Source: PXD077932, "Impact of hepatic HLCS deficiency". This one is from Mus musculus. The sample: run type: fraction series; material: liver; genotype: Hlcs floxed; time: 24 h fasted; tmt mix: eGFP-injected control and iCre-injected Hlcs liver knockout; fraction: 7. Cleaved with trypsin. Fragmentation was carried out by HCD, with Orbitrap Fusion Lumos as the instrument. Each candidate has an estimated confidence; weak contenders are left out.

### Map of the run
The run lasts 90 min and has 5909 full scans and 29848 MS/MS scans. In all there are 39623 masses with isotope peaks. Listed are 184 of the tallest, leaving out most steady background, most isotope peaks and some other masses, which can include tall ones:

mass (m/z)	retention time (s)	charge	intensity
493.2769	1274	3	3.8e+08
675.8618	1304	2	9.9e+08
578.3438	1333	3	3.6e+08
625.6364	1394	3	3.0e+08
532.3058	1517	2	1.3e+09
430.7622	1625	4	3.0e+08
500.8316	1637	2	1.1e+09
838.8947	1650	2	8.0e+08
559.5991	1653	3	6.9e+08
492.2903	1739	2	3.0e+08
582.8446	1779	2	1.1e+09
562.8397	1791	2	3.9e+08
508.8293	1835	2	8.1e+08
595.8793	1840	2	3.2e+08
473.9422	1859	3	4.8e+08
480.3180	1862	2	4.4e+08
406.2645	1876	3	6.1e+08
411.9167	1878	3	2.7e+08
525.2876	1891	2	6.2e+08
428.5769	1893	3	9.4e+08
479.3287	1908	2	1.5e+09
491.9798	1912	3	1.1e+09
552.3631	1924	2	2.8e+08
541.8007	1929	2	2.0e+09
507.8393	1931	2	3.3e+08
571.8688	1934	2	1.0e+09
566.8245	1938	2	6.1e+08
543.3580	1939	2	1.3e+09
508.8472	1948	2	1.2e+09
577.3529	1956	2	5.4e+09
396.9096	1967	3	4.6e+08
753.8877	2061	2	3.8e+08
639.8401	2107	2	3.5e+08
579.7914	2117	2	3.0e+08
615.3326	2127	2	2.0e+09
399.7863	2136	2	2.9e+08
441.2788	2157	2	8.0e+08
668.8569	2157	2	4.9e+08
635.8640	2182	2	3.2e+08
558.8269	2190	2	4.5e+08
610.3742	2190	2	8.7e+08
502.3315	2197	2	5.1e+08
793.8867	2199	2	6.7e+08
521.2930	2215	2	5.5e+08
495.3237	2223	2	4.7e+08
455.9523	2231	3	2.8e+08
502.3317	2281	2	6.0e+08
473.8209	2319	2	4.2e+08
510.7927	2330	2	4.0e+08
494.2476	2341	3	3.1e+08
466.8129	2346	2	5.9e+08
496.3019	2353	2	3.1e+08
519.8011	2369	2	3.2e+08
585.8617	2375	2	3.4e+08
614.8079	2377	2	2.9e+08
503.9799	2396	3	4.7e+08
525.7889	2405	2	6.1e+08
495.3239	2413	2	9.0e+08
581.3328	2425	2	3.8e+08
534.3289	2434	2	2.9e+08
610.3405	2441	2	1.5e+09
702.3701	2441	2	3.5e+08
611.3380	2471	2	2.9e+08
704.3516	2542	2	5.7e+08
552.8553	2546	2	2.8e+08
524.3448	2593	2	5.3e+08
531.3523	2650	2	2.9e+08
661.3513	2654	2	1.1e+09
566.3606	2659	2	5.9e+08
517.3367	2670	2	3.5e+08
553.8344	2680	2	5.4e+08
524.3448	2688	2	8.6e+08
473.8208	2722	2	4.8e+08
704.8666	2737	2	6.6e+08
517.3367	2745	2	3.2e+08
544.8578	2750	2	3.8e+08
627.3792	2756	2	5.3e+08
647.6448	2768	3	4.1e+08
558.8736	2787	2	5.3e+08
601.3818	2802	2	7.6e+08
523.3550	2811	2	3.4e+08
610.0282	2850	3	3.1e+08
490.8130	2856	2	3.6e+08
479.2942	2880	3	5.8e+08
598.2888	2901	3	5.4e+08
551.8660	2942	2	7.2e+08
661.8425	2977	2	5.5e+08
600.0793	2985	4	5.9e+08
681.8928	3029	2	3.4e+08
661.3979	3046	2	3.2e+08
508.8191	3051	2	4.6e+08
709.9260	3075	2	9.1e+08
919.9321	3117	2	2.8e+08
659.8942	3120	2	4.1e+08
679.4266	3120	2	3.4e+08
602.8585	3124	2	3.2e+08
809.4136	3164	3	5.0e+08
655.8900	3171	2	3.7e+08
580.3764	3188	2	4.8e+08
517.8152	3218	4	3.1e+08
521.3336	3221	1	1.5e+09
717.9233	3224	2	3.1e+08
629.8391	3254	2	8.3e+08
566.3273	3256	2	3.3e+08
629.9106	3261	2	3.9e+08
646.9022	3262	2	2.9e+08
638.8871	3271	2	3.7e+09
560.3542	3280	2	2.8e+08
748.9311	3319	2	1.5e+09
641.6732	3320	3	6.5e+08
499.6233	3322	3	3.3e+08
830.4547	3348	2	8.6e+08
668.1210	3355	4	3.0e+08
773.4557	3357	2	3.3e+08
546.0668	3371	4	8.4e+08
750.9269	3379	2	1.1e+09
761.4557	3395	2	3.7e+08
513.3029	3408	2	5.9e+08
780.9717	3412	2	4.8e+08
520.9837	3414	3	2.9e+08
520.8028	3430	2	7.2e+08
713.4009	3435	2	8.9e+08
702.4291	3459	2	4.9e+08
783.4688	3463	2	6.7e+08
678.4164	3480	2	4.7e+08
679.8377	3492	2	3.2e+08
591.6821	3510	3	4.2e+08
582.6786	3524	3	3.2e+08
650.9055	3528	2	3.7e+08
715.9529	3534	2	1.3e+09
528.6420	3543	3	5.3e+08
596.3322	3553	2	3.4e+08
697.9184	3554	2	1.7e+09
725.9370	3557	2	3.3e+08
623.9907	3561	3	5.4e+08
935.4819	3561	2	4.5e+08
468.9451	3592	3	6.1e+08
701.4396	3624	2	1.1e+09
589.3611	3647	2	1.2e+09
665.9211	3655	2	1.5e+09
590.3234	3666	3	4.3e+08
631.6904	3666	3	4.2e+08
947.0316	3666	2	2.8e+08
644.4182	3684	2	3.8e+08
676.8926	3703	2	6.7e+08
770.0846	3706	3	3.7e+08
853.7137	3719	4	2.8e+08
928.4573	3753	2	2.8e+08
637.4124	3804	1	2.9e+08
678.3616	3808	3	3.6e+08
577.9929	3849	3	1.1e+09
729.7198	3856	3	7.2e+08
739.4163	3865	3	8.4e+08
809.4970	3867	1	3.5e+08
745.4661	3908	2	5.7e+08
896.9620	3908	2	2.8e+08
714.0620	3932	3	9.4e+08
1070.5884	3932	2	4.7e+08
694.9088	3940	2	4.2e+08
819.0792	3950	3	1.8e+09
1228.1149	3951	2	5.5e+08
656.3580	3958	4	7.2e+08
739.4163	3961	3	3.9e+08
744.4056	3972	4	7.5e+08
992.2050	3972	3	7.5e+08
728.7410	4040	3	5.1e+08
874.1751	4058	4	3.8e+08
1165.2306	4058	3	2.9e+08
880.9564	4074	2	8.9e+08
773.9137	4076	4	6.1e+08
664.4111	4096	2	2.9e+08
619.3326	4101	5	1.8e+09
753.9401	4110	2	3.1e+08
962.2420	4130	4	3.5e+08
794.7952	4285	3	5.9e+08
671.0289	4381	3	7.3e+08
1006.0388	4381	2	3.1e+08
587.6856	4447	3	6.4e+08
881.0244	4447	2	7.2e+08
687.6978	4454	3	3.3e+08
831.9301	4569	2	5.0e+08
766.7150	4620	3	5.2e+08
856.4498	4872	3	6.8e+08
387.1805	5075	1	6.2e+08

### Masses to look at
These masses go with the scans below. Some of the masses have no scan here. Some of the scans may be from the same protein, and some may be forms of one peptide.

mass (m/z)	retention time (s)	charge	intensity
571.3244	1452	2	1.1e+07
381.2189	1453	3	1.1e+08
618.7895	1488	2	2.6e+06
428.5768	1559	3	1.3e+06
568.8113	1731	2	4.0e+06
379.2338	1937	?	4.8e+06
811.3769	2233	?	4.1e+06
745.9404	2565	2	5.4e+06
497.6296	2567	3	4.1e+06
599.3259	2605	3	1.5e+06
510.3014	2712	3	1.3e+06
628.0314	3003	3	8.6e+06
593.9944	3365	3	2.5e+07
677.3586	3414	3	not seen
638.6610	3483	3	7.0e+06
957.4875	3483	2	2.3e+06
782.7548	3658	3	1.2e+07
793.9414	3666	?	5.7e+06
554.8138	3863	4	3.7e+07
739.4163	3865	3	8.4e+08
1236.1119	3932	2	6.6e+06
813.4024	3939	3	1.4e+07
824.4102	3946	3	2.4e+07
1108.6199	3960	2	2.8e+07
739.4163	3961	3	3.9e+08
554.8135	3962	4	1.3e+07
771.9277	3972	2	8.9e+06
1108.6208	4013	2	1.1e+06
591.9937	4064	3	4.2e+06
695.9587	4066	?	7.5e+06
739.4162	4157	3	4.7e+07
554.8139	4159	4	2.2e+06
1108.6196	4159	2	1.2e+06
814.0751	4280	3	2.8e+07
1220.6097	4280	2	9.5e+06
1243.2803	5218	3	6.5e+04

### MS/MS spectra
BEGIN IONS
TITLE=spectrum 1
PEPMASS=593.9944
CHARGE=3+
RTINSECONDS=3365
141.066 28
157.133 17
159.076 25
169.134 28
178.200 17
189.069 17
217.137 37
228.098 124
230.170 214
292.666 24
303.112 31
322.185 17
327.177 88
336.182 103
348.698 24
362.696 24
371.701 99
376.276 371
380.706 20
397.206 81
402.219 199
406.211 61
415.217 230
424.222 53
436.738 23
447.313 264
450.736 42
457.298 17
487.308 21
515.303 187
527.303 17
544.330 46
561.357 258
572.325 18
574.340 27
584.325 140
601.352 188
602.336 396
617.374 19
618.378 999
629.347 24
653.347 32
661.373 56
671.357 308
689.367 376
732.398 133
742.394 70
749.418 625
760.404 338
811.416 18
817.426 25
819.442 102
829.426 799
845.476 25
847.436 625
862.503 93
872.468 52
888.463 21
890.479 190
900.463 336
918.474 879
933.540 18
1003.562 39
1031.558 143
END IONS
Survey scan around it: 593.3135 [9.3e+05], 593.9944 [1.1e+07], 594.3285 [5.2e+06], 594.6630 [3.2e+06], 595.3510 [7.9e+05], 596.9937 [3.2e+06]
Shortlist:
#1 [TMT6plex]-GDLSSASAIMGNAK[TMT6plex]	99%
Protein: Hemoglobin subunit beta-1 (Hbb-b1, P02088) (or a close relative)
Fragment annotation: int. SA-18 141.066; int. SA 159.076; int. MG 189.069; intact tag 230.170; int. MGN 303.112; y1 376.276; b2 402.219; y2 447.313; a3 487.308; b3 515.303; y3-17 544.330; y3 561.357; a4 574.340; b4-18 584.325; y4-17 601.352; b4 602.336; y4 618.378; a5 661.373; b5-18 671.357; b5 689.367; y5-17 732.398; b6-18 742.394; y5 749.418; b6 760.404; a7 819.442; b7-18 829.426; y6-17 845.476; b7 847.436; y6 862.503; a8 890.479; b8-18 900.463; b8 918.474; y7 933.540; a9 1003.562; b9 1031.558

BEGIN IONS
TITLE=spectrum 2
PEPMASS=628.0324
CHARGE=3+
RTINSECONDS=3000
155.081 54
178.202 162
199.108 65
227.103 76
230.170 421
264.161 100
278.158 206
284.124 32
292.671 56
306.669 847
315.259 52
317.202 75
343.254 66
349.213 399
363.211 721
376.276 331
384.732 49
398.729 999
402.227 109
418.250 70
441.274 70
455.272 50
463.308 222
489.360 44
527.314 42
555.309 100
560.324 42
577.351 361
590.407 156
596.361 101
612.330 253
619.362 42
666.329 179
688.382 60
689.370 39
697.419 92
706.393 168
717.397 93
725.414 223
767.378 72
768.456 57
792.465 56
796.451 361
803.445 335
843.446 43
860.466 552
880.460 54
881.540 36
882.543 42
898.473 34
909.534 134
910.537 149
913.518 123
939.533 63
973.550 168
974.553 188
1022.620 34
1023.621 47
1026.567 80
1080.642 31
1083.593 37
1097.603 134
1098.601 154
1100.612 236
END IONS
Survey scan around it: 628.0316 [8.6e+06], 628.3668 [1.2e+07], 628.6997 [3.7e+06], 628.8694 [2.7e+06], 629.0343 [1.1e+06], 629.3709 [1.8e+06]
Shortlist:
#1 [TMT6plex]-STHGLAILGPENSK[TMT6plex]	99%
Protein: Presequence protease, mitochondrial (Pitrm1, Q8K411)
Fragment annotation: int. GP 155.081; int. PE-28 199.108; int. PE 227.103; intact tag 230.170; b3^2+ 278.158; int. GPE 284.124; b4^2+ 306.669; b1 317.202; b5^2+ 363.211; y1 376.276; b6^2+ 398.729; y5^2+ 402.227; b2 418.250; b7^2+ 455.272; y2 463.308; a3 527.314; b3 555.309; y3-17 560.324; y3 577.351; b4 612.330; y4-18 688.382; y4-17 689.370; a5 697.419; y4 706.393; b5 725.414; a6 768.456; b6 796.451; y5 803.445; y6-17 843.446; y6 860.466; a7 881.540; b7 909.534; b7 isotope 910.537; y7 973.550; y7 isotope 974.553; b8 1022.620

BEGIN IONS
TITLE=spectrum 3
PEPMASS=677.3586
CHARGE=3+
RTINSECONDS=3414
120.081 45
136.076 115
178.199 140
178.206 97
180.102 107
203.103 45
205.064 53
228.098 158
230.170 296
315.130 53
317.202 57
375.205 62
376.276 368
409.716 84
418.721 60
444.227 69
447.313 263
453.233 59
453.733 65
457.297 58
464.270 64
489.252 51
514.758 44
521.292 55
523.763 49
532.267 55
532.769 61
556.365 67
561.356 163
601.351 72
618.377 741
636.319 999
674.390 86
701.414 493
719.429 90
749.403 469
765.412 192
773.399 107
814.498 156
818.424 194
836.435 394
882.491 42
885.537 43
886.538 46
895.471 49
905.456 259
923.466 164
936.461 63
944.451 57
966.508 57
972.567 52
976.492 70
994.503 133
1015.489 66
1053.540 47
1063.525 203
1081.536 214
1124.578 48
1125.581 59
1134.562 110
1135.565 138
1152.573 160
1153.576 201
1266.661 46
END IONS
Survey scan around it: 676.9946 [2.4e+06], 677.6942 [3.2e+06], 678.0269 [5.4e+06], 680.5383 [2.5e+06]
Relative to scan 1, this peptide measures about 250.09 Da heavier. Recurring here: that scan's y1, y2, y3 and y4.
Shortlist:
#1 [TMT6plex]-SFGDLSSASAIM[Oxidation]GNAK[TMT6plex]	99%
Protein: Hemoglobin subunit beta-1 (Hbb-b1, P02088) (or a close relative)
Fragment annotation: imm(F) 120.081; int. M[Oxidation]G 205.064; intact tag 230.170; b1 317.202; y1 376.276; y2 447.313; b2 464.270; b3 521.292; y3 561.356; y4-17 601.351; y4 618.377; b4 636.319; y5-64 701.414; b5 749.403; y5 765.412; y6-64 814.498; b6-18 818.424; b6 836.435; y7-64 885.537; y7-64 isotope 886.538; a7 895.471; b7-18 905.456; b7 923.466; a8 966.508; y8-64 972.567; b8-18 976.492; b8 994.503; a9 1053.540; b9-18 1063.525; b9 1081.536; a10 1124.578; a10 isotope 1125.581; b10-18 1134.562; b10-18 isotope 1135.565; b10 1152.573; b10 isotope 1153.576

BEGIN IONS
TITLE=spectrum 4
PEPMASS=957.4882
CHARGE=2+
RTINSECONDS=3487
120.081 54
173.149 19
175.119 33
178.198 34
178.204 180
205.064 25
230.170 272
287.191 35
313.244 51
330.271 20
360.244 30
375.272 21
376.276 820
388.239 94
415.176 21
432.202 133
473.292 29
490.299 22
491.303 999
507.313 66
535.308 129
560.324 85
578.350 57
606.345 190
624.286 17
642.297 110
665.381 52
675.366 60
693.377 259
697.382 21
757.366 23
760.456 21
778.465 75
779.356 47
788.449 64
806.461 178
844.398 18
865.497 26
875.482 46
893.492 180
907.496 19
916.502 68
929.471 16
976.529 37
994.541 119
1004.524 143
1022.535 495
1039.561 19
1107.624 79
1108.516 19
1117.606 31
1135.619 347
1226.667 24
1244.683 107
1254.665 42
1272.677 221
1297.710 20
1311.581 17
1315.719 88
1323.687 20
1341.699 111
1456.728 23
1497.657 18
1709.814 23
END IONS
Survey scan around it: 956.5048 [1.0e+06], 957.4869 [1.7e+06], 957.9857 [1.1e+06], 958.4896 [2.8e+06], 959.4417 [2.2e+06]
Shortlist:
#1 [TMT6plex]-GTFASLSELHC[Trioxidation]DK[TMT6plex]	90%
Protein: Hemoglobin subunit beta-1 (Hbb-b1, P02088) (or a close relative)
Fragment annotation: imm(F) 120.081; intact tag 230.170; b1 287.191; a2 360.244; y1 376.276; b2 388.239; y2-18 473.292; y2 491.303; a3 507.313; b3 535.308; a4 578.350; b4 606.345; y3-18 624.286; y3 642.297; a5 665.381; b5-18 675.366; b5 693.377; a6 778.465; y4 779.356; b6-18 788.449; b6 806.461; a7 865.497; b7-18 875.482; b7 893.492; a8 994.541; b8-18 1004.524; b8 1022.535; a9 1107.624; y7 1108.516; b9-18 1117.606; b9 1135.619; a10 1244.683; b10-18 1254.665; b10 1272.677

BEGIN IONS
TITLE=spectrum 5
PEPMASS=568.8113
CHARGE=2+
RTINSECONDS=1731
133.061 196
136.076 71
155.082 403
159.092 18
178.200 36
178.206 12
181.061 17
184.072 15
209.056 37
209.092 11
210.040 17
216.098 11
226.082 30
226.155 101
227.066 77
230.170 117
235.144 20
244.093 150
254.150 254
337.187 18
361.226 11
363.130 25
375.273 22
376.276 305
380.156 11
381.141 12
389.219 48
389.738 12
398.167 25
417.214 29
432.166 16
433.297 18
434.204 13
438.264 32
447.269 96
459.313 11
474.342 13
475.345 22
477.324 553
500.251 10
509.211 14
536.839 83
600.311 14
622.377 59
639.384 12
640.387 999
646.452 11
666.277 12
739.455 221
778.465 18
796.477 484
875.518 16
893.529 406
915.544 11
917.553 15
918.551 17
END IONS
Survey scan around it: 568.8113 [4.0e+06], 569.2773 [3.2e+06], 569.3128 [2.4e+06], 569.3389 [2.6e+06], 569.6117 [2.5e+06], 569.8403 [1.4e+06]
Shortlist:
#1 DQPGVYTK[TMT6plex]	99%
Protein: Plasma kallikrein (Klkb1, P26262)
Fragment annotation: imm(Y) 136.076; int. PG 155.082; a2 216.098; b2-18 226.082; b2-17 227.066; intact tag 230.170; b2 244.093; int. PGV 254.150; y4-18^2+ 361.226; y1 376.276; b4-18 380.156; b4-17 381.141; y5-18^2+ 389.738; b4 398.167; int. PGVY 417.214; y6-18^2+ 438.264; y6^2+ 447.269; y2-18 459.313; y2 477.324; y3-18 622.377; y3 640.387; y4 739.455; y5-18 778.465; y5 796.477; y6-18 875.518; y6 893.529

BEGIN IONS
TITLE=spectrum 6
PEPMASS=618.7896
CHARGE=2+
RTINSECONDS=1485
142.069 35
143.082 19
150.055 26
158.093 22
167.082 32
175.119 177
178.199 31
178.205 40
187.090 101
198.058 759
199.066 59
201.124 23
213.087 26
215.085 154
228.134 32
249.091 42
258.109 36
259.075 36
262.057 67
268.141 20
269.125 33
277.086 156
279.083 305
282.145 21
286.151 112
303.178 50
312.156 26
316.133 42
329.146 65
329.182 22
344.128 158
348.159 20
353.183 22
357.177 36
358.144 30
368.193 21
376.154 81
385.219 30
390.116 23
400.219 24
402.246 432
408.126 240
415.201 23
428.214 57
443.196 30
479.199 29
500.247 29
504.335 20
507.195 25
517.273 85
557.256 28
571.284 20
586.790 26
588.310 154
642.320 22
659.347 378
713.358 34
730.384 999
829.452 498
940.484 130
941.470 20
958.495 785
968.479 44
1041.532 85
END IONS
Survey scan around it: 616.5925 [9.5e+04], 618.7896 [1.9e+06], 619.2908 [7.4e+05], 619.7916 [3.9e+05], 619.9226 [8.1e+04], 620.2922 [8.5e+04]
Shortlist:
#1 MM[Oxidation]EVAAADVQR	80%
#2 M[Oxidation]MEVAAADVQR	15%
Protein: Cytosolic non-specific dipeptidase (Cndp2, Q9D1A2)
Fragment annotation (best match): int. AA 143.082; y1-17 158.093; y1 175.119; b2-64 215.085; int. VQ 228.134; int. M[Oxidation]E-28 249.091; int. AAD 258.109; int. M[Oxidation]E-18 259.075; int. M[Oxidation]E 277.086; b2 279.083; y2-17 286.151; y2 303.178; int. AAAD 329.146; b3-64 344.128; int. AADV 357.177; int. M[Oxidation]EV-18 358.144; int. M[Oxidation]EV 376.154; y3-17 385.219; b3-18 390.116; y3 402.246; b3 408.126; b4-64 443.196; a4 479.199; y4-17 500.247; b4 507.195; y4 517.273; y5-17 571.284; precursor-64^2+ 586.790; y5 588.310; y6-17 642.320; y6 659.347; y7-17 713.358; y7 730.384; y8 829.452; y9-18 940.484; y9-17 941.470; y9 958.495; y10-64 1041.532

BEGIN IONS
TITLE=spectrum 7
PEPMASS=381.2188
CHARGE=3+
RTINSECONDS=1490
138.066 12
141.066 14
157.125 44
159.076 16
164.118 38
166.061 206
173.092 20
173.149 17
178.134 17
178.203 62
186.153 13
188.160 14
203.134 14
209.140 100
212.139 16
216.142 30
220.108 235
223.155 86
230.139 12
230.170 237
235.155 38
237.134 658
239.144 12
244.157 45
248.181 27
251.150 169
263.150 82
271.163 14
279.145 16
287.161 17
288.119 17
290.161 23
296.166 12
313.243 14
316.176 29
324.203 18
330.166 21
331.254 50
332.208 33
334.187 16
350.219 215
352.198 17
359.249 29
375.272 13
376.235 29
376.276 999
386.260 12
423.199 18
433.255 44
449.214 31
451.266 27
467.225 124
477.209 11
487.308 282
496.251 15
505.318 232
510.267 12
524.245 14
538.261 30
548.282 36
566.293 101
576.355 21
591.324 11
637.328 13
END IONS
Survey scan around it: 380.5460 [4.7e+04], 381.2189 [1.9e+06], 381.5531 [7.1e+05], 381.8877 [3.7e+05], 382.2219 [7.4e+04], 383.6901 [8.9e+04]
Shortlist:
#1 VHLTDAEK[TMT6plex]	99%
Protein: Hemoglobin subunit beta-1 (Hbb-b1, P02088) (or a close relative)
Fragment annotation: a2 209.140; int. HL-28 223.155; intact tag 230.170; b2 237.134; y2-18^2+ 244.157; int. HL 251.150; int. TDA 288.119; int. LTD 330.166; b3-18 332.208; int. HLT-18 334.187; b3 350.219; int. HLT 352.198; y1-17 359.249; y1 376.276; b4-18 433.255; b4 451.266; int. HLTD 467.225; y2-18 487.308; y2 505.318; b5-18 548.282; b5 566.293; y3 576.355; b6 637.328

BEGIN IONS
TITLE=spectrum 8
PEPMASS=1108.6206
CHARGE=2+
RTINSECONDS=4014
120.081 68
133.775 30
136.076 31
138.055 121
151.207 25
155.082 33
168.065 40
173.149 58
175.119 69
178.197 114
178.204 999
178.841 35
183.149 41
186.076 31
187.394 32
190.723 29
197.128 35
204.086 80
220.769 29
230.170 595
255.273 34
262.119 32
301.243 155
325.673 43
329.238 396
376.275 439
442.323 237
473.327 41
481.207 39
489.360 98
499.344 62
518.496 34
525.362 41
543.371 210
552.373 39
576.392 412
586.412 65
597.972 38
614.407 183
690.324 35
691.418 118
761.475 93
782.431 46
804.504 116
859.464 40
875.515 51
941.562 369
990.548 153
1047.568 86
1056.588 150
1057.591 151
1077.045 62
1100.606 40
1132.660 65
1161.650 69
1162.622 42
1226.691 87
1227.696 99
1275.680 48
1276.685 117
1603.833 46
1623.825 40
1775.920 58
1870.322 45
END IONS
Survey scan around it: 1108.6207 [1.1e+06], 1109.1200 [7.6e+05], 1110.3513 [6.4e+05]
Shortlist:
#1 [TMT6plex]-VITAFNDGLN[Deamidated]HLDSLK[TMT6plex]	99%
Protein: Hemoglobin subunit beta-1 (Hbb-b1, P02088) (or a close relative)
Fragment annotation: imm(F) 120.081; intact tag 230.170; int. FN 262.119; a1 301.243; b1 329.238; y1 376.275; b2 442.323; int. N[Deamidated]HLD 481.207; y2 489.360; b3-18 525.362; b3 543.371; y3 576.392; a4 586.412; b4 614.407; y4 691.418; b5 761.475; y5 804.504; b6 875.515; y6 941.562; b7 990.548; b8 1047.568; y7 1056.588; y7 isotope 1057.591; y9 1226.691; y9 isotope 1227.696; b10 1275.680; b13-17 1623.825

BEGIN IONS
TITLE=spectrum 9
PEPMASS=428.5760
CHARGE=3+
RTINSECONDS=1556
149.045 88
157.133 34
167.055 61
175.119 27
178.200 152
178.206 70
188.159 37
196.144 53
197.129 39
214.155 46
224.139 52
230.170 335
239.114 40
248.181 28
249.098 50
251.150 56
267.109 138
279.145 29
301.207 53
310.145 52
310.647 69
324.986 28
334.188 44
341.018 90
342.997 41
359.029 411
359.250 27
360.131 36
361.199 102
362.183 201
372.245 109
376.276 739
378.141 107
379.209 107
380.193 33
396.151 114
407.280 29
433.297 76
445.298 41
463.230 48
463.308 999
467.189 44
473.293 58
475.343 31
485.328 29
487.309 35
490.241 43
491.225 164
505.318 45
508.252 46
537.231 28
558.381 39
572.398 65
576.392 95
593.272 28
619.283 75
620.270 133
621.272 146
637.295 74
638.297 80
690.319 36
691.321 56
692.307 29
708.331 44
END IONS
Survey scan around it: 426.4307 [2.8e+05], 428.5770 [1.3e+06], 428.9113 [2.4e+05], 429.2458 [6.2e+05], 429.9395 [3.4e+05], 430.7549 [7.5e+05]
Shortlist:
#1 QIHEEALSK[TMT6plex]	99%
Protein: Presequence protease, mitochondrial (Pitrm1, Q8K411)
Fragment annotation: a2 214.155; b2-18 224.139; intact tag 230.170; int. HE-28 239.114; int. HE-18 249.098; int. IH 251.150; int. HE 267.109; b5-18^2+ 310.145; y1-17 359.250; b3-18 361.199; b3-17 362.183; y1 376.276; int. HEE-18 378.141; b3 379.209; int. IHE 380.193; int. HEE 396.151; y2-18 445.298; y2 463.308; int. HEEA 467.189; b4-18 490.241; b4-17 491.225; b4 508.252; y3-18 558.381; y3 576.392; b5-18 619.283; b5-17 620.270; b5 637.295; b6-18 690.319; b6 708.331

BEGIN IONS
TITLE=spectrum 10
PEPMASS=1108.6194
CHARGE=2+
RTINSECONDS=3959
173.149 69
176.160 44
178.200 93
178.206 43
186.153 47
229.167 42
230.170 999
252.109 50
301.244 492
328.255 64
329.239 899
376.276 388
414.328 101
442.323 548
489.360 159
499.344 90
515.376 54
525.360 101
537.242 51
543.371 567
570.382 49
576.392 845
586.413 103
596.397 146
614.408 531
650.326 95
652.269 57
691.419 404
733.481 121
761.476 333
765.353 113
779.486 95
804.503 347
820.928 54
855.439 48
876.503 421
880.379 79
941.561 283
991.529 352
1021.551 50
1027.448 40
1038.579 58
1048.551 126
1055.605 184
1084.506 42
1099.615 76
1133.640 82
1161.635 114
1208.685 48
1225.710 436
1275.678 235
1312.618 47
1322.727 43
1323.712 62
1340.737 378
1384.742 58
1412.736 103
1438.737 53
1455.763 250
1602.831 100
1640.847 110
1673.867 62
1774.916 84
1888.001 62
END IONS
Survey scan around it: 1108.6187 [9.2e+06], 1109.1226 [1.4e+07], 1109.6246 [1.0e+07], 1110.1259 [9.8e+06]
Same precursor as scan 8. A modification may sit on another residue here, which would move the fragments between the two sites. The peaks in common include that scan's b5, b10, y1, y2, y3, y4, y5 and y6.
Shortlist:
#1 [TMT6plex]-VITAFN[Deamidated]DGLNHLDSLK[TMT6plex]	99%
Protein: Hemoglobin subunit beta-1 (Hbb-b1, P02088) (or a close relative)
Fragment annotation: intact tag 230.170; int. NH 252.109; a1 301.244; b1 329.239; y1 376.276; a2 414.328; b2 442.323; y2 489.360; a3 515.376; b3-18 525.360; b3 543.371; y3 576.392; a4 586.413; b4-18 596.397; b4 614.408; y4 691.419; a5 733.481; b5 761.476; y5 804.503; b13^2+ 820.928; b14-18^2+ 855.439; b6 876.503; y6 941.561; b7 991.529; y7-17 1038.579; b8 1048.551; y7 1055.605; precursor-18^2+ 1099.615; a9 1133.640; b9 1161.635; y9-17 1208.685; y9 1225.710; b10 1275.678; y10-18 1322.727; y10-17 1323.712; y10 1340.737; a11 1384.742; b11 1412.736; y11-17 1438.737; y11 1455.763; y12 1602.831; b13 1640.847; y13 1673.867; y14 1774.916; y15 1888.001

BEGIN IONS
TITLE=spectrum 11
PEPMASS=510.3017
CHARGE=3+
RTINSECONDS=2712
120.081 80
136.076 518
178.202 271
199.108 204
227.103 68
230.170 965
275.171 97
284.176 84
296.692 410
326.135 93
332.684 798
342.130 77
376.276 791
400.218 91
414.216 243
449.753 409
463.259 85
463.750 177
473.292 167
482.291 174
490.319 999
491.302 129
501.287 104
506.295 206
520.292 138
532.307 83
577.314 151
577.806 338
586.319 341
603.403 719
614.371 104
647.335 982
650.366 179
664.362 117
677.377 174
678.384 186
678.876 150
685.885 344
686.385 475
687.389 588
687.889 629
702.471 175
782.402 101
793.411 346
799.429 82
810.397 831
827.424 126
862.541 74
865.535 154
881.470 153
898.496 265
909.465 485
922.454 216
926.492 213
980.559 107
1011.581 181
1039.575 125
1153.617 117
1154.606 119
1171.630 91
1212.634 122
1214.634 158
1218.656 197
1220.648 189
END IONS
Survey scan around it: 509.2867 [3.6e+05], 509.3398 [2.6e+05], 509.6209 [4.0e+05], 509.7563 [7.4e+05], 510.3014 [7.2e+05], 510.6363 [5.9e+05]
Shortlist:
#1 [TMT6plex]-YRDYVINK[TMT6plex]	99%
Protein: Plasma kallikrein (Klkb1, P26262)
Fragment annotation: imm(Y) 136.076; intact tag 230.170; b2^2+ 275.171; b3^2+ 332.684; y1 376.276; b4^2+ 414.216; b5^2+ 463.750; y2-17 473.292; y2 490.319; b6^2+ 520.292; b2-17 532.307; b7^2+ 577.314; y3 603.403; b3-17 647.335; b3 664.362; y4 702.471; a4 799.429; b4-17 810.397; b4 827.424; y5 865.535; a5 898.496; b5-17 909.465; b5 926.492; y6 980.559; a6 1011.581; b6 1039.575; b7 1153.617

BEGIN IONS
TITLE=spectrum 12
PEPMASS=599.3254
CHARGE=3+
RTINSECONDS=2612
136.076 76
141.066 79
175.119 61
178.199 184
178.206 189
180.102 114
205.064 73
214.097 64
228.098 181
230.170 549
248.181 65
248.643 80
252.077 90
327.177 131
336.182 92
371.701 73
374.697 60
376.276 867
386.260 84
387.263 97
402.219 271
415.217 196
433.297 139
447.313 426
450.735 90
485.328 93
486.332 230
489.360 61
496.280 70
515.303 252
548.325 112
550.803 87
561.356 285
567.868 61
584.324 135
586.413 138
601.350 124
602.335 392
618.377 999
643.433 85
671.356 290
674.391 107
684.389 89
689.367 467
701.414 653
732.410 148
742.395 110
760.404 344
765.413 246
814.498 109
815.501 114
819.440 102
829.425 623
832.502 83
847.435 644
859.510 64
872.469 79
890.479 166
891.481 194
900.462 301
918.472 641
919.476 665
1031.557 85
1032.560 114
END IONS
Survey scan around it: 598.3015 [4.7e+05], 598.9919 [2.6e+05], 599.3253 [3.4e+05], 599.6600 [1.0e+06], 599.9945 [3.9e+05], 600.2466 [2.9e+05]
Relative to scan 1, the neutral mass is about 15.99 Da heavier. Shared peaks include scan 1's b6, b7, b8, b9, y1, y2, y3 and y4. Shifted by that mass: that scan's y5 to 765.413.
Shortlist:
#1 [TMT6plex]-GDLSSASAIM[Oxidation]GNAK[TMT6plex]	99%
Protein: Hemoglobin subunit beta-1 (Hbb-b1, P02088) (or a close relative)
Fragment annotation: int. M[Oxidation]G 205.064; intact tag 230.170; y5-17^2+ 374.697; y1 376.276; b2 402.219; y2 447.313; b3 515.303; y3 561.356; b4-18 584.324; y4-17 601.350; b4 602.335; y4 618.377; b5-18 671.356; b5 689.367; y5-64 701.414; a6 732.410; b6-18 742.395; b6 760.404; y5 765.413; y6-64 814.498; y6-64 isotope 815.501; a7 819.440; b7-18 829.425; b7 847.435; a8 890.479; b8-18 900.462; b8 918.472; b8 isotope 919.476; b9 1031.557

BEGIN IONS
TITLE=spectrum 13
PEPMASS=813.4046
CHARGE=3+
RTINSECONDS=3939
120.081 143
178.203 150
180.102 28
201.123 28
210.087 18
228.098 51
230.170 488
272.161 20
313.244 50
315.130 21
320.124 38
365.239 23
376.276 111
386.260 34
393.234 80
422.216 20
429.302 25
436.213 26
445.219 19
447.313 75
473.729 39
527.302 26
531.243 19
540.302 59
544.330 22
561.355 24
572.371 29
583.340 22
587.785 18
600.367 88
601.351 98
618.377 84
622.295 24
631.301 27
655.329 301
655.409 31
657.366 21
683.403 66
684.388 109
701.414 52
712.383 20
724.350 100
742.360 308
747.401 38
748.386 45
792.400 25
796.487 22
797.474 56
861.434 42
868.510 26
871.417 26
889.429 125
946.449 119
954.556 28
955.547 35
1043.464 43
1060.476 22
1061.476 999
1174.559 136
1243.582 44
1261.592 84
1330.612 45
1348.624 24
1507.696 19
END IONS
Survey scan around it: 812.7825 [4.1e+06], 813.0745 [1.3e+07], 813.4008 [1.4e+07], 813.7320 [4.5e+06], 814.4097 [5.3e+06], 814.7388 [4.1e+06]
Shortlist: not identified

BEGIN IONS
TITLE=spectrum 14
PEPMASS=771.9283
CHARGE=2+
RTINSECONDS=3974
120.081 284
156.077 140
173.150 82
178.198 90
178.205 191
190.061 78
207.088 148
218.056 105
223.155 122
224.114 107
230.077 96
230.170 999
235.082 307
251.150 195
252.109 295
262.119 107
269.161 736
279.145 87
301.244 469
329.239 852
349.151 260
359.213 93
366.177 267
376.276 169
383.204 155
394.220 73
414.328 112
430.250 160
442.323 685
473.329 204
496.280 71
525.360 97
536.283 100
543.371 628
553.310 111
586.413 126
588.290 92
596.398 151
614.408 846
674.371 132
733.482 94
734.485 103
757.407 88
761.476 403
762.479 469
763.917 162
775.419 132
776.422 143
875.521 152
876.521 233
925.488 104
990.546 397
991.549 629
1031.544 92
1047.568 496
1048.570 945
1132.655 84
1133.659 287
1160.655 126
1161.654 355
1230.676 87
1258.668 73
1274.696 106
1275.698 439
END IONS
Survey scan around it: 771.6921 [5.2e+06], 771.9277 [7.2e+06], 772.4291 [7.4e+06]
Against scan 10, this peptide measures about 673.38 Da lighter. The peaks in common include scan 10's b1, b2, b3, b4 and b5.
Shortlist:
#1 [TMT6plex]-VITAFNDGLNHL	99%
Protein: Hemoglobin subunit beta-1 (Hbb-b1, P02088) (or a close relative)
Fragment annotation: imm(F) 120.081; int. NH-28 224.114; int. ND 230.077; intact tag 230.170; y2-18 251.150; int. NH 252.109; int. FN 262.119; y2 269.161; a1 301.244; b1 329.239; y3-17 366.177; y3 383.204; a2 414.328; b2 442.323; b3-18 525.360; y5-17 536.283; b3 543.371; y5 553.310; a4 586.413; b4-18 596.398; b4 614.408; a5 733.482; b5 761.476; b6 875.521; b7 990.546; b8 1047.568; a9 1132.655; b9 1160.655; b10 1274.696

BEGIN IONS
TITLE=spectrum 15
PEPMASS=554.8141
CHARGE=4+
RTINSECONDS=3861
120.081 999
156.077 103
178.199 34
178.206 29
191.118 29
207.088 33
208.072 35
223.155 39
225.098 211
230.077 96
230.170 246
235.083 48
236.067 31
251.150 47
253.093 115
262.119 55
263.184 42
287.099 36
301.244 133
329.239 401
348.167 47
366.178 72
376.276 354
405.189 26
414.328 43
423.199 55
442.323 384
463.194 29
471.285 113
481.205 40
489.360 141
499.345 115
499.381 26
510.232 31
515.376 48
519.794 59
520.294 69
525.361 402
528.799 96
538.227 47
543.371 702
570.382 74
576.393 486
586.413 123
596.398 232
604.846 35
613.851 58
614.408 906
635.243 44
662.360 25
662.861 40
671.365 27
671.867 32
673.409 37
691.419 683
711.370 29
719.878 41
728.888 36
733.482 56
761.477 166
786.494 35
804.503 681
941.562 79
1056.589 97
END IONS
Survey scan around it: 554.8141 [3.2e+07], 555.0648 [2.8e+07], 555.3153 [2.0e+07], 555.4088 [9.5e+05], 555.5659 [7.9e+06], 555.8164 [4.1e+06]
Same neutral mass as scan 8, in a different charge state, but 3 min earlier. The peaks in common include scan 8's b5, y1, y2, y3, y4, y5, y6 and y7.
Shortlist:
#1 [TMT6plex]-VITAFNDGLN[Deamidated]HLDSLK[TMT6plex]	99%
Protein: Hemoglobin subunit beta-1 (Hbb-b1, P02088) (or a close relative)
Fragment annotation: imm(F) 120.081; int. HL-28 223.155; int. N[Deamidated]H-28 225.098; int. ND 230.077; intact tag 230.170; int. HL 251.150; int. N[Deamidated]H 253.093; int. FN 262.119; int. NDG 287.099; a1 301.244; b1 329.239; int. LN[Deamidated]H 366.178; y1 376.276; a2 414.328; int. GLN[Deamidated]H 423.199; b2 442.323; y6^2+ 471.285; int. N[Deamidated]HLD 481.205; y2 489.360; a3 515.376; y7-18^2+ 519.794; y7-18^2+ isotope 520.294; b3-18 525.361; y7^2+ 528.799; b3 543.371; y3 576.393; a4 586.413; b4-18 596.398; y9-18^2+ 604.846; y9^2+ 613.851; b4 614.408; y10-18^2+ 662.360; y10^2+ 671.365; y10^2+ isotope 671.867; y4-18 673.409; y4 691.419; y11-17^2+ 719.878; a5 733.482; b5 761.477; y5-18 786.494; y5 804.503; y6 941.562; y7 1056.589

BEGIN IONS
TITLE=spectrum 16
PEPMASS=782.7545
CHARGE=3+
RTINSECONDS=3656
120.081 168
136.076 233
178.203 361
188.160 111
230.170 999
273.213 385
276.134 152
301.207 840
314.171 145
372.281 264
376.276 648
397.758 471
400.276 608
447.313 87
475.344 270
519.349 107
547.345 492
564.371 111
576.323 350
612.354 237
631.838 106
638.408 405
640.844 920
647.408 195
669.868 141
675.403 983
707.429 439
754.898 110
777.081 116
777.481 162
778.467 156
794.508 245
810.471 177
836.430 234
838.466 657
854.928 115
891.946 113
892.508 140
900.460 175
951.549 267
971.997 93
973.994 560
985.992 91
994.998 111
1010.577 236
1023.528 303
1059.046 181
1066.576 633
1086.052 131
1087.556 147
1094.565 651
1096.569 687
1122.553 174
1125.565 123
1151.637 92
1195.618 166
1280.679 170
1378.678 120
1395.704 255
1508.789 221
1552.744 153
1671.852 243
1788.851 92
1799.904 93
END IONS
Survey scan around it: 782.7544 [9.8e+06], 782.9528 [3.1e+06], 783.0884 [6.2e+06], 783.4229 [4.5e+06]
Shortlist:
#1 [TMT6plex]-AVFQYIDENQDRYVK[TMT6plex]	99%
Protein: Cytosolic non-specific dipeptidase (Cndp2, Q9D1A2)
Fragment annotation: imm(F) 120.081; imm(Y) 136.076; intact tag 230.170; a1 273.213; int. FQ 276.134; b1 301.207; a2 372.281; y1 376.276; y4^2+ 397.758; b2 400.276; y2 475.344; a3 519.349; b3 547.345; y7^2+ 576.323; y8-18^2+ 631.838; y3 638.408; y8^2+ 640.844; a4 647.408; b4 675.403; y10^2+ 754.898; precursor-17^3+ 777.081; y4-17 777.481; y4 794.508; a5 810.471; y11^2+ 836.430; b5 838.466; b12^2+ 854.928; y12-17^2+ 891.946; y5-17 892.508; y12^2+ 900.460; b6 951.549; y13^2+ 973.994; b14^2+ 985.992; y14^2+ 1023.528; b7 1066.576; y7 1151.637; b8 1195.618; y8 1280.679; y9-17 1378.678; y9 1395.704; y10 1508.789; b11 1552.744; y11 1671.852; y12 1799.904

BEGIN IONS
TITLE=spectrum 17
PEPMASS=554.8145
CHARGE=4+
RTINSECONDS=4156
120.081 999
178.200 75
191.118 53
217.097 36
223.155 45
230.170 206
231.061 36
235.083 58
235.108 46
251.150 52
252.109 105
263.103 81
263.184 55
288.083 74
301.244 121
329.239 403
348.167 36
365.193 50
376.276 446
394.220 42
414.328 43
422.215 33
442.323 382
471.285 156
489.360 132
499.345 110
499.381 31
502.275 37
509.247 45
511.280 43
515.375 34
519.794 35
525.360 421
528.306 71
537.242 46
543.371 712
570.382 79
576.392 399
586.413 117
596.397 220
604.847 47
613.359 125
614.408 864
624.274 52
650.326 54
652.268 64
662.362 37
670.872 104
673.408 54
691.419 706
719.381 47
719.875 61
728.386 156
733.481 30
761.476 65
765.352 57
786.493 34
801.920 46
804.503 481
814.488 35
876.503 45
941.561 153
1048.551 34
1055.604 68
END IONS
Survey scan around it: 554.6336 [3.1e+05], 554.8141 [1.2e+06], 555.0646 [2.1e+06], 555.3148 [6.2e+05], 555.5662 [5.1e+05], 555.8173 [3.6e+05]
Same precursor as scan 15, but 5 min later. A modification may sit on another residue here, which would move the fragments between the two sites. Recurring here: that scan's b5, y1, y2, y3, y4, y5, y6 and y6^2+.
Shortlist:
#1 [TMT6plex]-VITAFN[Deamidated]DGLNHLDSLK[TMT6plex]	99%
Protein: Hemoglobin subunit beta-1 (Hbb-b1, P02088) (or a close relative)
Fragment annotation: imm(F) 120.081; int. HL-28 223.155; intact tag 230.170; int. N[Deamidated]D 231.061; int. FN[Deamidated]-28 235.108; int. HL 251.150; int. NH 252.109; int. FN[Deamidated] 263.103; int. N[Deamidated]DG 288.083; a1 301.244; b1 329.239; int. LNH 365.193; y1 376.276; a2 414.328; int. GLNH 422.215; b2 442.323; y6^2+ 471.285; y2 489.360; a3 515.375; y7-17^2+ 519.794; b3-18 525.360; y7^2+ 528.306; b3 543.371; y3 576.392; a4 586.413; b4-18 596.397; y9-17^2+ 604.847; y9^2+ 613.359; b4 614.408; y10-17^2+ 662.362; y10^2+ 670.872; y4-18 673.408; y4 691.419; y11-18^2+ 719.381; y11-17^2+ 719.875; y11^2+ 728.386; a5 733.481; b5 761.476; y5-18 786.493; y12^2+ 801.920; y5 804.503; b6 876.503; y6 941.561; b8 1048.551; y7 1055.604

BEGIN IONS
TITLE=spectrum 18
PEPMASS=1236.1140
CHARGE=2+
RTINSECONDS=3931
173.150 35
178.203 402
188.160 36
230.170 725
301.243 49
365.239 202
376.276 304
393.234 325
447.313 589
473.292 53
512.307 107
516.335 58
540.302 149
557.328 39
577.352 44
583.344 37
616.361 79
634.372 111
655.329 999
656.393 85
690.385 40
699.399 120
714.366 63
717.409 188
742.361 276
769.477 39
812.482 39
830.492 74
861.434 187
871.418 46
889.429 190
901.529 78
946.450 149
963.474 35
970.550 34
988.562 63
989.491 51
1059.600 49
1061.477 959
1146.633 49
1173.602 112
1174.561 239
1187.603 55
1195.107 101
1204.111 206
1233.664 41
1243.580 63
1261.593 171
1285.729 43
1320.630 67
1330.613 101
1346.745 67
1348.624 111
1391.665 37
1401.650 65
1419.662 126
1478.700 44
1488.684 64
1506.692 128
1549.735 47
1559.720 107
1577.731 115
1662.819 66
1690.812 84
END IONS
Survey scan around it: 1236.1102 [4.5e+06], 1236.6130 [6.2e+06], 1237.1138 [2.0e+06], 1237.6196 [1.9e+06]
Shortlist:
#1 [TMT6plex]-YFDSFGDLSSASAIM[Dioxidation]GNAK[TMT6plex]	90%
Protein: Hemoglobin subunit beta-1 (Hbb-b1, P02088) (or a close relative)
Fragment annotation: intact tag 230.170; a1 365.239; y1 376.276; b1 393.234; y2 447.313; a2 512.307; b2 540.302; b3 655.329; a4 714.366; b4 742.361; a5 861.434; b5-18 871.418; b5 889.429; b6 946.450; b7 1061.477; b8 1174.561; b9-18 1243.580; b9 1261.593; a10 1320.630; b10-18 1330.613; b10 1348.624; a11 1391.665; b11-18 1401.650; b11 1419.662; a12 1478.700; b12-18 1488.684; b12 1506.692; a13 1549.735; b13-18 1559.720; b13 1577.731; a14 1662.819; b14 1690.812

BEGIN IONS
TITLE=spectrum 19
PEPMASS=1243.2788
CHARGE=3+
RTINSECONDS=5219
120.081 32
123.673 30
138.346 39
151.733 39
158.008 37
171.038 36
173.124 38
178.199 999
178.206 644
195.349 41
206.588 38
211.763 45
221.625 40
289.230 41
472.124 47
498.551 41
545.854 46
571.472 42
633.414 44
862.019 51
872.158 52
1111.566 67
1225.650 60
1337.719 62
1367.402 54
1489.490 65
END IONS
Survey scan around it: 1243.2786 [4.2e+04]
Shortlist: no reliable match

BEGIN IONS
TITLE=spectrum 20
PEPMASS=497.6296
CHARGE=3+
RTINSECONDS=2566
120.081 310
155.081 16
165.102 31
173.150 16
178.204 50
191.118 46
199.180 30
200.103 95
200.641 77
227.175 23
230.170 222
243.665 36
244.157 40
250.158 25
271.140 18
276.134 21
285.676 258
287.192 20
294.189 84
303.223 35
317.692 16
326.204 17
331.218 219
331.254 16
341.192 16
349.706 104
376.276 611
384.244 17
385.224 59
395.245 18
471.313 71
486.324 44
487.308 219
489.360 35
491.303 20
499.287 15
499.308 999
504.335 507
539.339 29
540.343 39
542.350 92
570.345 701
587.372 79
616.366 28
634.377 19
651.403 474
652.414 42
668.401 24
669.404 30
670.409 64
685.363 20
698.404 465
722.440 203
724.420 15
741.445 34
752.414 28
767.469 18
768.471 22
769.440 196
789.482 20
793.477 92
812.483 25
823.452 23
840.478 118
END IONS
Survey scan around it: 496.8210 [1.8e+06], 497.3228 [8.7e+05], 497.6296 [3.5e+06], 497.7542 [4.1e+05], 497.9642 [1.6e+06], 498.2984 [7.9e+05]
Shortlist:
#1 [TMT6plex]-TPAAQAAFQK[TMT6plex]	99%
Protein: Hemoglobin subunit beta-1 (Hbb-b1, P02088) (or a close relative)
Fragment annotation: imm(F) 120.081; int. AQ 200.103; intact tag 230.170; y2-17^2+ 244.157; int. AAQ 271.140; int. FQ 276.134; a1 303.223; y3-17^2+ 317.692; y3^2+ 326.204; b1 331.218; y1 376.276; a3 471.313; y2-18 486.324; y2-17 487.308; b3 499.308; y2 504.335; a4 542.350; b4 570.345; y3-17 634.377; y3 651.403; a5 670.409; b5 698.404; y4 722.440; a6 741.445; b6-17 752.414; b6 769.440; y5 793.477; a7 812.483; b7-17 823.452; b7 840.478

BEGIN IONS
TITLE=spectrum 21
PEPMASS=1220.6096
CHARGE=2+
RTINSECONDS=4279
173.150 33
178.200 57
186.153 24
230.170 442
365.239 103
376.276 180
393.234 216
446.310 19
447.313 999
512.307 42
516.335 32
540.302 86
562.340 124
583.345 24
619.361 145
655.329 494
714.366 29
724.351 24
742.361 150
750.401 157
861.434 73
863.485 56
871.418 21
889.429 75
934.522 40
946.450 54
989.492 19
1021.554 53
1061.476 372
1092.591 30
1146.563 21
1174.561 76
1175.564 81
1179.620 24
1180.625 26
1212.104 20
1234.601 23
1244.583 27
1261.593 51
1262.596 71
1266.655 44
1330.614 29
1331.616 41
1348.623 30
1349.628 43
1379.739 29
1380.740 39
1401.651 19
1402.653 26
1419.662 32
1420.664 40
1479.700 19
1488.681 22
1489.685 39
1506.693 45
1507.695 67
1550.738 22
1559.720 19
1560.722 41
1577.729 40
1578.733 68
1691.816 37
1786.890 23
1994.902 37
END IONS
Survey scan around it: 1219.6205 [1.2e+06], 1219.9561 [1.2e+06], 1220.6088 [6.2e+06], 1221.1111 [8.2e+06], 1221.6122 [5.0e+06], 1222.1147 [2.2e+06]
Compared with scan 18, the neutral mass is about 31.01 Da lighter. Recurring here: scan 18's b8, b9, b10, b11, b12, b13, y1 and y2.
Shortlist:
#1 [TMT6plex]-YFDSFGDLSSASAIMGN[Deamidated]AK[TMT6plex]	99%
Protein: Hemoglobin subunit beta-1 (Hbb-b1, P02088) (or a close relative)
Fragment annotation: intact tag 230.170; a1 365.239; y1 376.276; b1 393.234; y2 447.313; a2 512.307; b2 540.302; y3 562.340; y4 619.361; b3 655.329; a4 714.366; b4-18 724.351; b4 742.361; y5 750.401; a5 861.434; y6 863.485; b5-18 871.418; b5 889.429; y7 934.522; b6 946.450; y8 1021.554; b7 1061.476; y9 1092.591; a8 1146.563; b8 1174.561; b8 isotope 1175.564; y10 1179.620; y10 isotope 1180.625; precursor-17^2+ 1212.104; b9 1261.593; b9 isotope 1262.596; y11 1266.655; b10-18 1330.614; b10-18 isotope 1331.616; b10 1348.623; b10 isotope 1349.628; y12 1379.739; y12 isotope 1380.740; b11-18 1401.651; b11-18 isotope 1402.653; b11 1419.662; b11 isotope 1420.664; b12-18 1488.681; b12-18 isotope 1489.685; b12 1506.693; b12 isotope 1507.695; b13-18 1559.720; b13 1577.729; b13 isotope 1578.733

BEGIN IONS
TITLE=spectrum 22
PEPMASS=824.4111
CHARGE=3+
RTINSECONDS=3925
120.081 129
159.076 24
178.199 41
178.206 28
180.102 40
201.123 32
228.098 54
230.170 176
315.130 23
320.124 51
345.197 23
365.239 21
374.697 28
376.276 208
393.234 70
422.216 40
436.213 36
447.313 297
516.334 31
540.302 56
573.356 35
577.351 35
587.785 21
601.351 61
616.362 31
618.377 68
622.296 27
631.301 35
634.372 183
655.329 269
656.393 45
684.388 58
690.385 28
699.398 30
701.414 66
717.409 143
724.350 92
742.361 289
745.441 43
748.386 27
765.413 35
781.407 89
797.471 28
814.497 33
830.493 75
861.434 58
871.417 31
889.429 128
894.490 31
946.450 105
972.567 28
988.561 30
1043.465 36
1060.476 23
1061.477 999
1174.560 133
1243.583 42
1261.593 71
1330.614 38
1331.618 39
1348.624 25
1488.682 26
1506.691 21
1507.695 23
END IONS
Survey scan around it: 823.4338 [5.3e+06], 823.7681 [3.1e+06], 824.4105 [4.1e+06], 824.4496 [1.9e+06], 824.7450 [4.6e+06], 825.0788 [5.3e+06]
The same neutral mass as scan 18, at another charge and at about the same time. Shared peaks include scan 18's b6, b7, b8, b9, b10, b12, y1 and y2.
Shortlist:
#1 [TMT6plex]-YFDSFGDLSSASAIM[Dioxidation]GNAK[TMT6plex]	90%
Protein: Hemoglobin subunit beta-1 (Hbb-b1, P02088) (or a close relative)
Fragment annotation: imm(F) 120.081; int. SA 159.076; int. LS 201.123; intact tag 230.170; int. FGD 320.124; a1 365.239; y1 376.276; b1 393.234; y2 447.313; b2 540.302; y4-17 601.351; y4 618.377; b3 655.329; b4-18 724.350; b4 742.361; y5 781.407; a5 861.434; b5-18 871.417; b5 889.429; y6 894.490; b6 946.450; b7-18 1043.465; b7 1061.477; b8 1174.560; b9-18 1243.583; b9 1261.593; b10-18 1330.614; b10-18 isotope 1331.618; b10 1348.624; b12-18 1488.682; b12 1506.691; b12 isotope 1507.695

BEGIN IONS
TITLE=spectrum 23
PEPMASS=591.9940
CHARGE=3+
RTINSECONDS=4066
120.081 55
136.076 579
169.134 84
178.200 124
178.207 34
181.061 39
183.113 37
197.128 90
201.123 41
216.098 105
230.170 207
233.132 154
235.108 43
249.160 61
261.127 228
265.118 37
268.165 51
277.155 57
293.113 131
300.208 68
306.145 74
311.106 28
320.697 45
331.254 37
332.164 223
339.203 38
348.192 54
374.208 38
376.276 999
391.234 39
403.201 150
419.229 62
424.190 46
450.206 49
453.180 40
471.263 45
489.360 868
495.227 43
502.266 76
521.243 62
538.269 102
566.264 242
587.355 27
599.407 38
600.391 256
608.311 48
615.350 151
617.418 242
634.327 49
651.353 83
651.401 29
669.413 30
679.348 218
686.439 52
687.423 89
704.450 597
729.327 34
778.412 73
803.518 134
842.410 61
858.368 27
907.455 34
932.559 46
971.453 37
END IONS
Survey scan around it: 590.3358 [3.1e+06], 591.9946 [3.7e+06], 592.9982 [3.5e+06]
Shortlist:
#1 M[Oxidation]LAAYLYEVSQLK[TMT6plex]	99%
Protein: Cytosolic non-specific dipeptidase (Cndp2, Q9D1A2)
Fragment annotation: imm(Y) 136.076; b2-64 197.128; int. SQ 216.098; intact tag 230.170; a2 233.132; int. AY 235.108; int. YL-28 249.160; b2 261.127; int. YE-28 265.118; b3-64 268.165; int. YL 277.155; int. YE 293.113; int. AAY 306.145; b3 332.164; b4-64 339.203; int. AYL 348.192; y1 376.276; b4 403.201; int. LAAY 419.229; y2 489.360; b5-64 502.266; a5 538.269; b5 566.264; y3-18 599.407; y3-17 600.391; b6-64 615.350; y3 617.418; a6 651.353; b6 679.348; y4-18 686.439; y4-17 687.423; y4 704.450; b7-64 778.412; y5 803.518; b7 842.410; b8-64 907.455; y6 932.559; b8 971.453

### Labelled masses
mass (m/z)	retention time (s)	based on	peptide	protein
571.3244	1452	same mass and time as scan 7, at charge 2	VHLTDAEK[TMT6plex]	Hbb-b1 (or a close relative)
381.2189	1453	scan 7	VHLTDAEK[TMT6plex]	Hbb-b1 (or a close relative)
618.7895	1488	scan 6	MM[Oxidation]EVAAADVQR (site uncertain)	Cndp2
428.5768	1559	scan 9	QIHEEALSK[TMT6plex]	Pitrm1
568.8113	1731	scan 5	DQPGVYTK[TMT6plex]	Klkb1
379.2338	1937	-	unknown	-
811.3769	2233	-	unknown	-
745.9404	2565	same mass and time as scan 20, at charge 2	[TMT6plex]-TPAAQAAFQK[TMT6plex]	Hbb-b1 (or a close relative)
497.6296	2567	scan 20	[TMT6plex]-TPAAQAAFQK[TMT6plex]	Hbb-b1 (or a close relative)
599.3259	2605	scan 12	[TMT6plex]-GDLSSASAIM[Oxidation]GNAK[TMT6plex]	Hbb-b1 (or a close relative)
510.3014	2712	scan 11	[TMT6plex]-YRDYVINK[TMT6plex]	Klkb1
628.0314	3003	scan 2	[TMT6plex]-STHGLAILGPENSK[TMT6plex]	Pitrm1
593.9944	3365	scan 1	[TMT6plex]-GDLSSASAIMGNAK[TMT6plex]	Hbb-b1 (or a close relative)
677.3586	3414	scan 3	[TMT6plex]-SFGDLSSASAIM[Oxidation]GNAK[TMT6plex]	Hbb-b1 (or a close relative)
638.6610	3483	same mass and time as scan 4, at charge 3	[TMT6plex]-GTFASLSELHC[Trioxidation]DK[TMT6plex]	Hbb-b1 (or a close relative)
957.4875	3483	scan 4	[TMT6plex]-GTFASLSELHC[Trioxidation]DK[TMT6plex]	Hbb-b1 (or a close relative)
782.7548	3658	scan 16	[TMT6plex]-AVFQYIDENQDRYVK[TMT6plex]	Cndp2
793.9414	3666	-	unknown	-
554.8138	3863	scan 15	[TMT6plex]-VITAFNDGLN[Deamidated]HLDSLK[TMT6plex]	Hbb-b1 (or a close relative)
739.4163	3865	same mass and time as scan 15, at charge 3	[TMT6plex]-VITAFNDGLN[Deamidated]HLDSLK[TMT6plex]	Hbb-b1 (or a close relative)
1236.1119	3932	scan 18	[TMT6plex]-YFDSFGDLSSASAIM[Dioxidation]GNAK[TMT6plex]	Hbb-b1 (or a close relative)
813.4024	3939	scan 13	unknown	-
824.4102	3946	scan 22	[TMT6plex]-YFDSFGDLSSASAIM[Dioxidation]GNAK[TMT6plex]	Hbb-b1 (or a close relative)
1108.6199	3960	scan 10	[TMT6plex]-VITAFN[Deamidated]DGLNHLDSLK[TMT6plex]	Hbb-b1 (or a close relative)
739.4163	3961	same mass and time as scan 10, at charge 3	[TMT6plex]-VITAFN[Deamidated]DGLNHLDSLK[TMT6plex]	Hbb-b1 (or a close relative)
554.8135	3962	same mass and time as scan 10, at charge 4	[TMT6plex]-VITAFN[Deamidated]DGLNHLDSLK[TMT6plex]	Hbb-b1 (or a close relative)
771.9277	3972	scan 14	[TMT6plex]-VITAFNDGLNHL	Hbb-b1 (or a close relative)
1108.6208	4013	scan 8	[TMT6plex]-VITAFNDGLN[Deamidated]HLDSLK[TMT6plex]	Hbb-b1 (or a close relative)
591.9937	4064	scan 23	M[Oxidation]LAAYLYEVSQLK[TMT6plex]	Cndp2
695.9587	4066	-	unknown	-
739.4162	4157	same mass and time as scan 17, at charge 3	[TMT6plex]-VITAFN[Deamidated]DGLNHLDSLK[TMT6plex]	Hbb-b1 (or a close relative)
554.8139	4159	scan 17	[TMT6plex]-VITAFN[Deamidated]DGLNHLDSLK[TMT6plex]	Hbb-b1 (or a close relative)
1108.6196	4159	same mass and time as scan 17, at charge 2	[TMT6plex]-VITAFN[Deamidated]DGLNHLDSLK[TMT6plex]	Hbb-b1 (or a close relative)
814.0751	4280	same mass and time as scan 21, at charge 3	[TMT6plex]-YFDSFGDLSSASAIMGN[Deamidated]AK[TMT6plex]	Hbb-b1 (or a close relative)
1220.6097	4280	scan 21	[TMT6plex]-YFDSFGDLSSASAIMGN[Deamidated]AK[TMT6plex]	Hbb-b1 (or a close relative)
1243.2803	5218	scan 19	unknown	-

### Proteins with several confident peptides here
- Scans 1, 3, 4, 7, 8, 10, 12, 14, 15, 17, 18, 20, 21 and 22: 8 peptides of Hemoglobin subunit beta-1 (Hbb-b1, P02088). These scans cover residues 2-9, 42-60, 68-96 and 124-133 of its 147 residues. 3 of the peptides could also come from a close relative.
- Scans 2 and 9: 2 peptides of Presequence protease, mitochondrial (Pitrm1, Q8K411). These scans cover residues 279-287 and 1013-1026 of its 1036 residues.
- Scans 5 and 11: 2 peptides of Plasma kallikrein (Klkb1, P26262). These scans cover residues 552-559 and 606-613 of its 638 residues.
- Scans 6, 16 and 23: 3 peptides of Cytosolic non-specific dipeptidase (Cndp2, Q9D1A2). These scans cover residues 6-20, 44-54 and 462-474 of its 475 residues.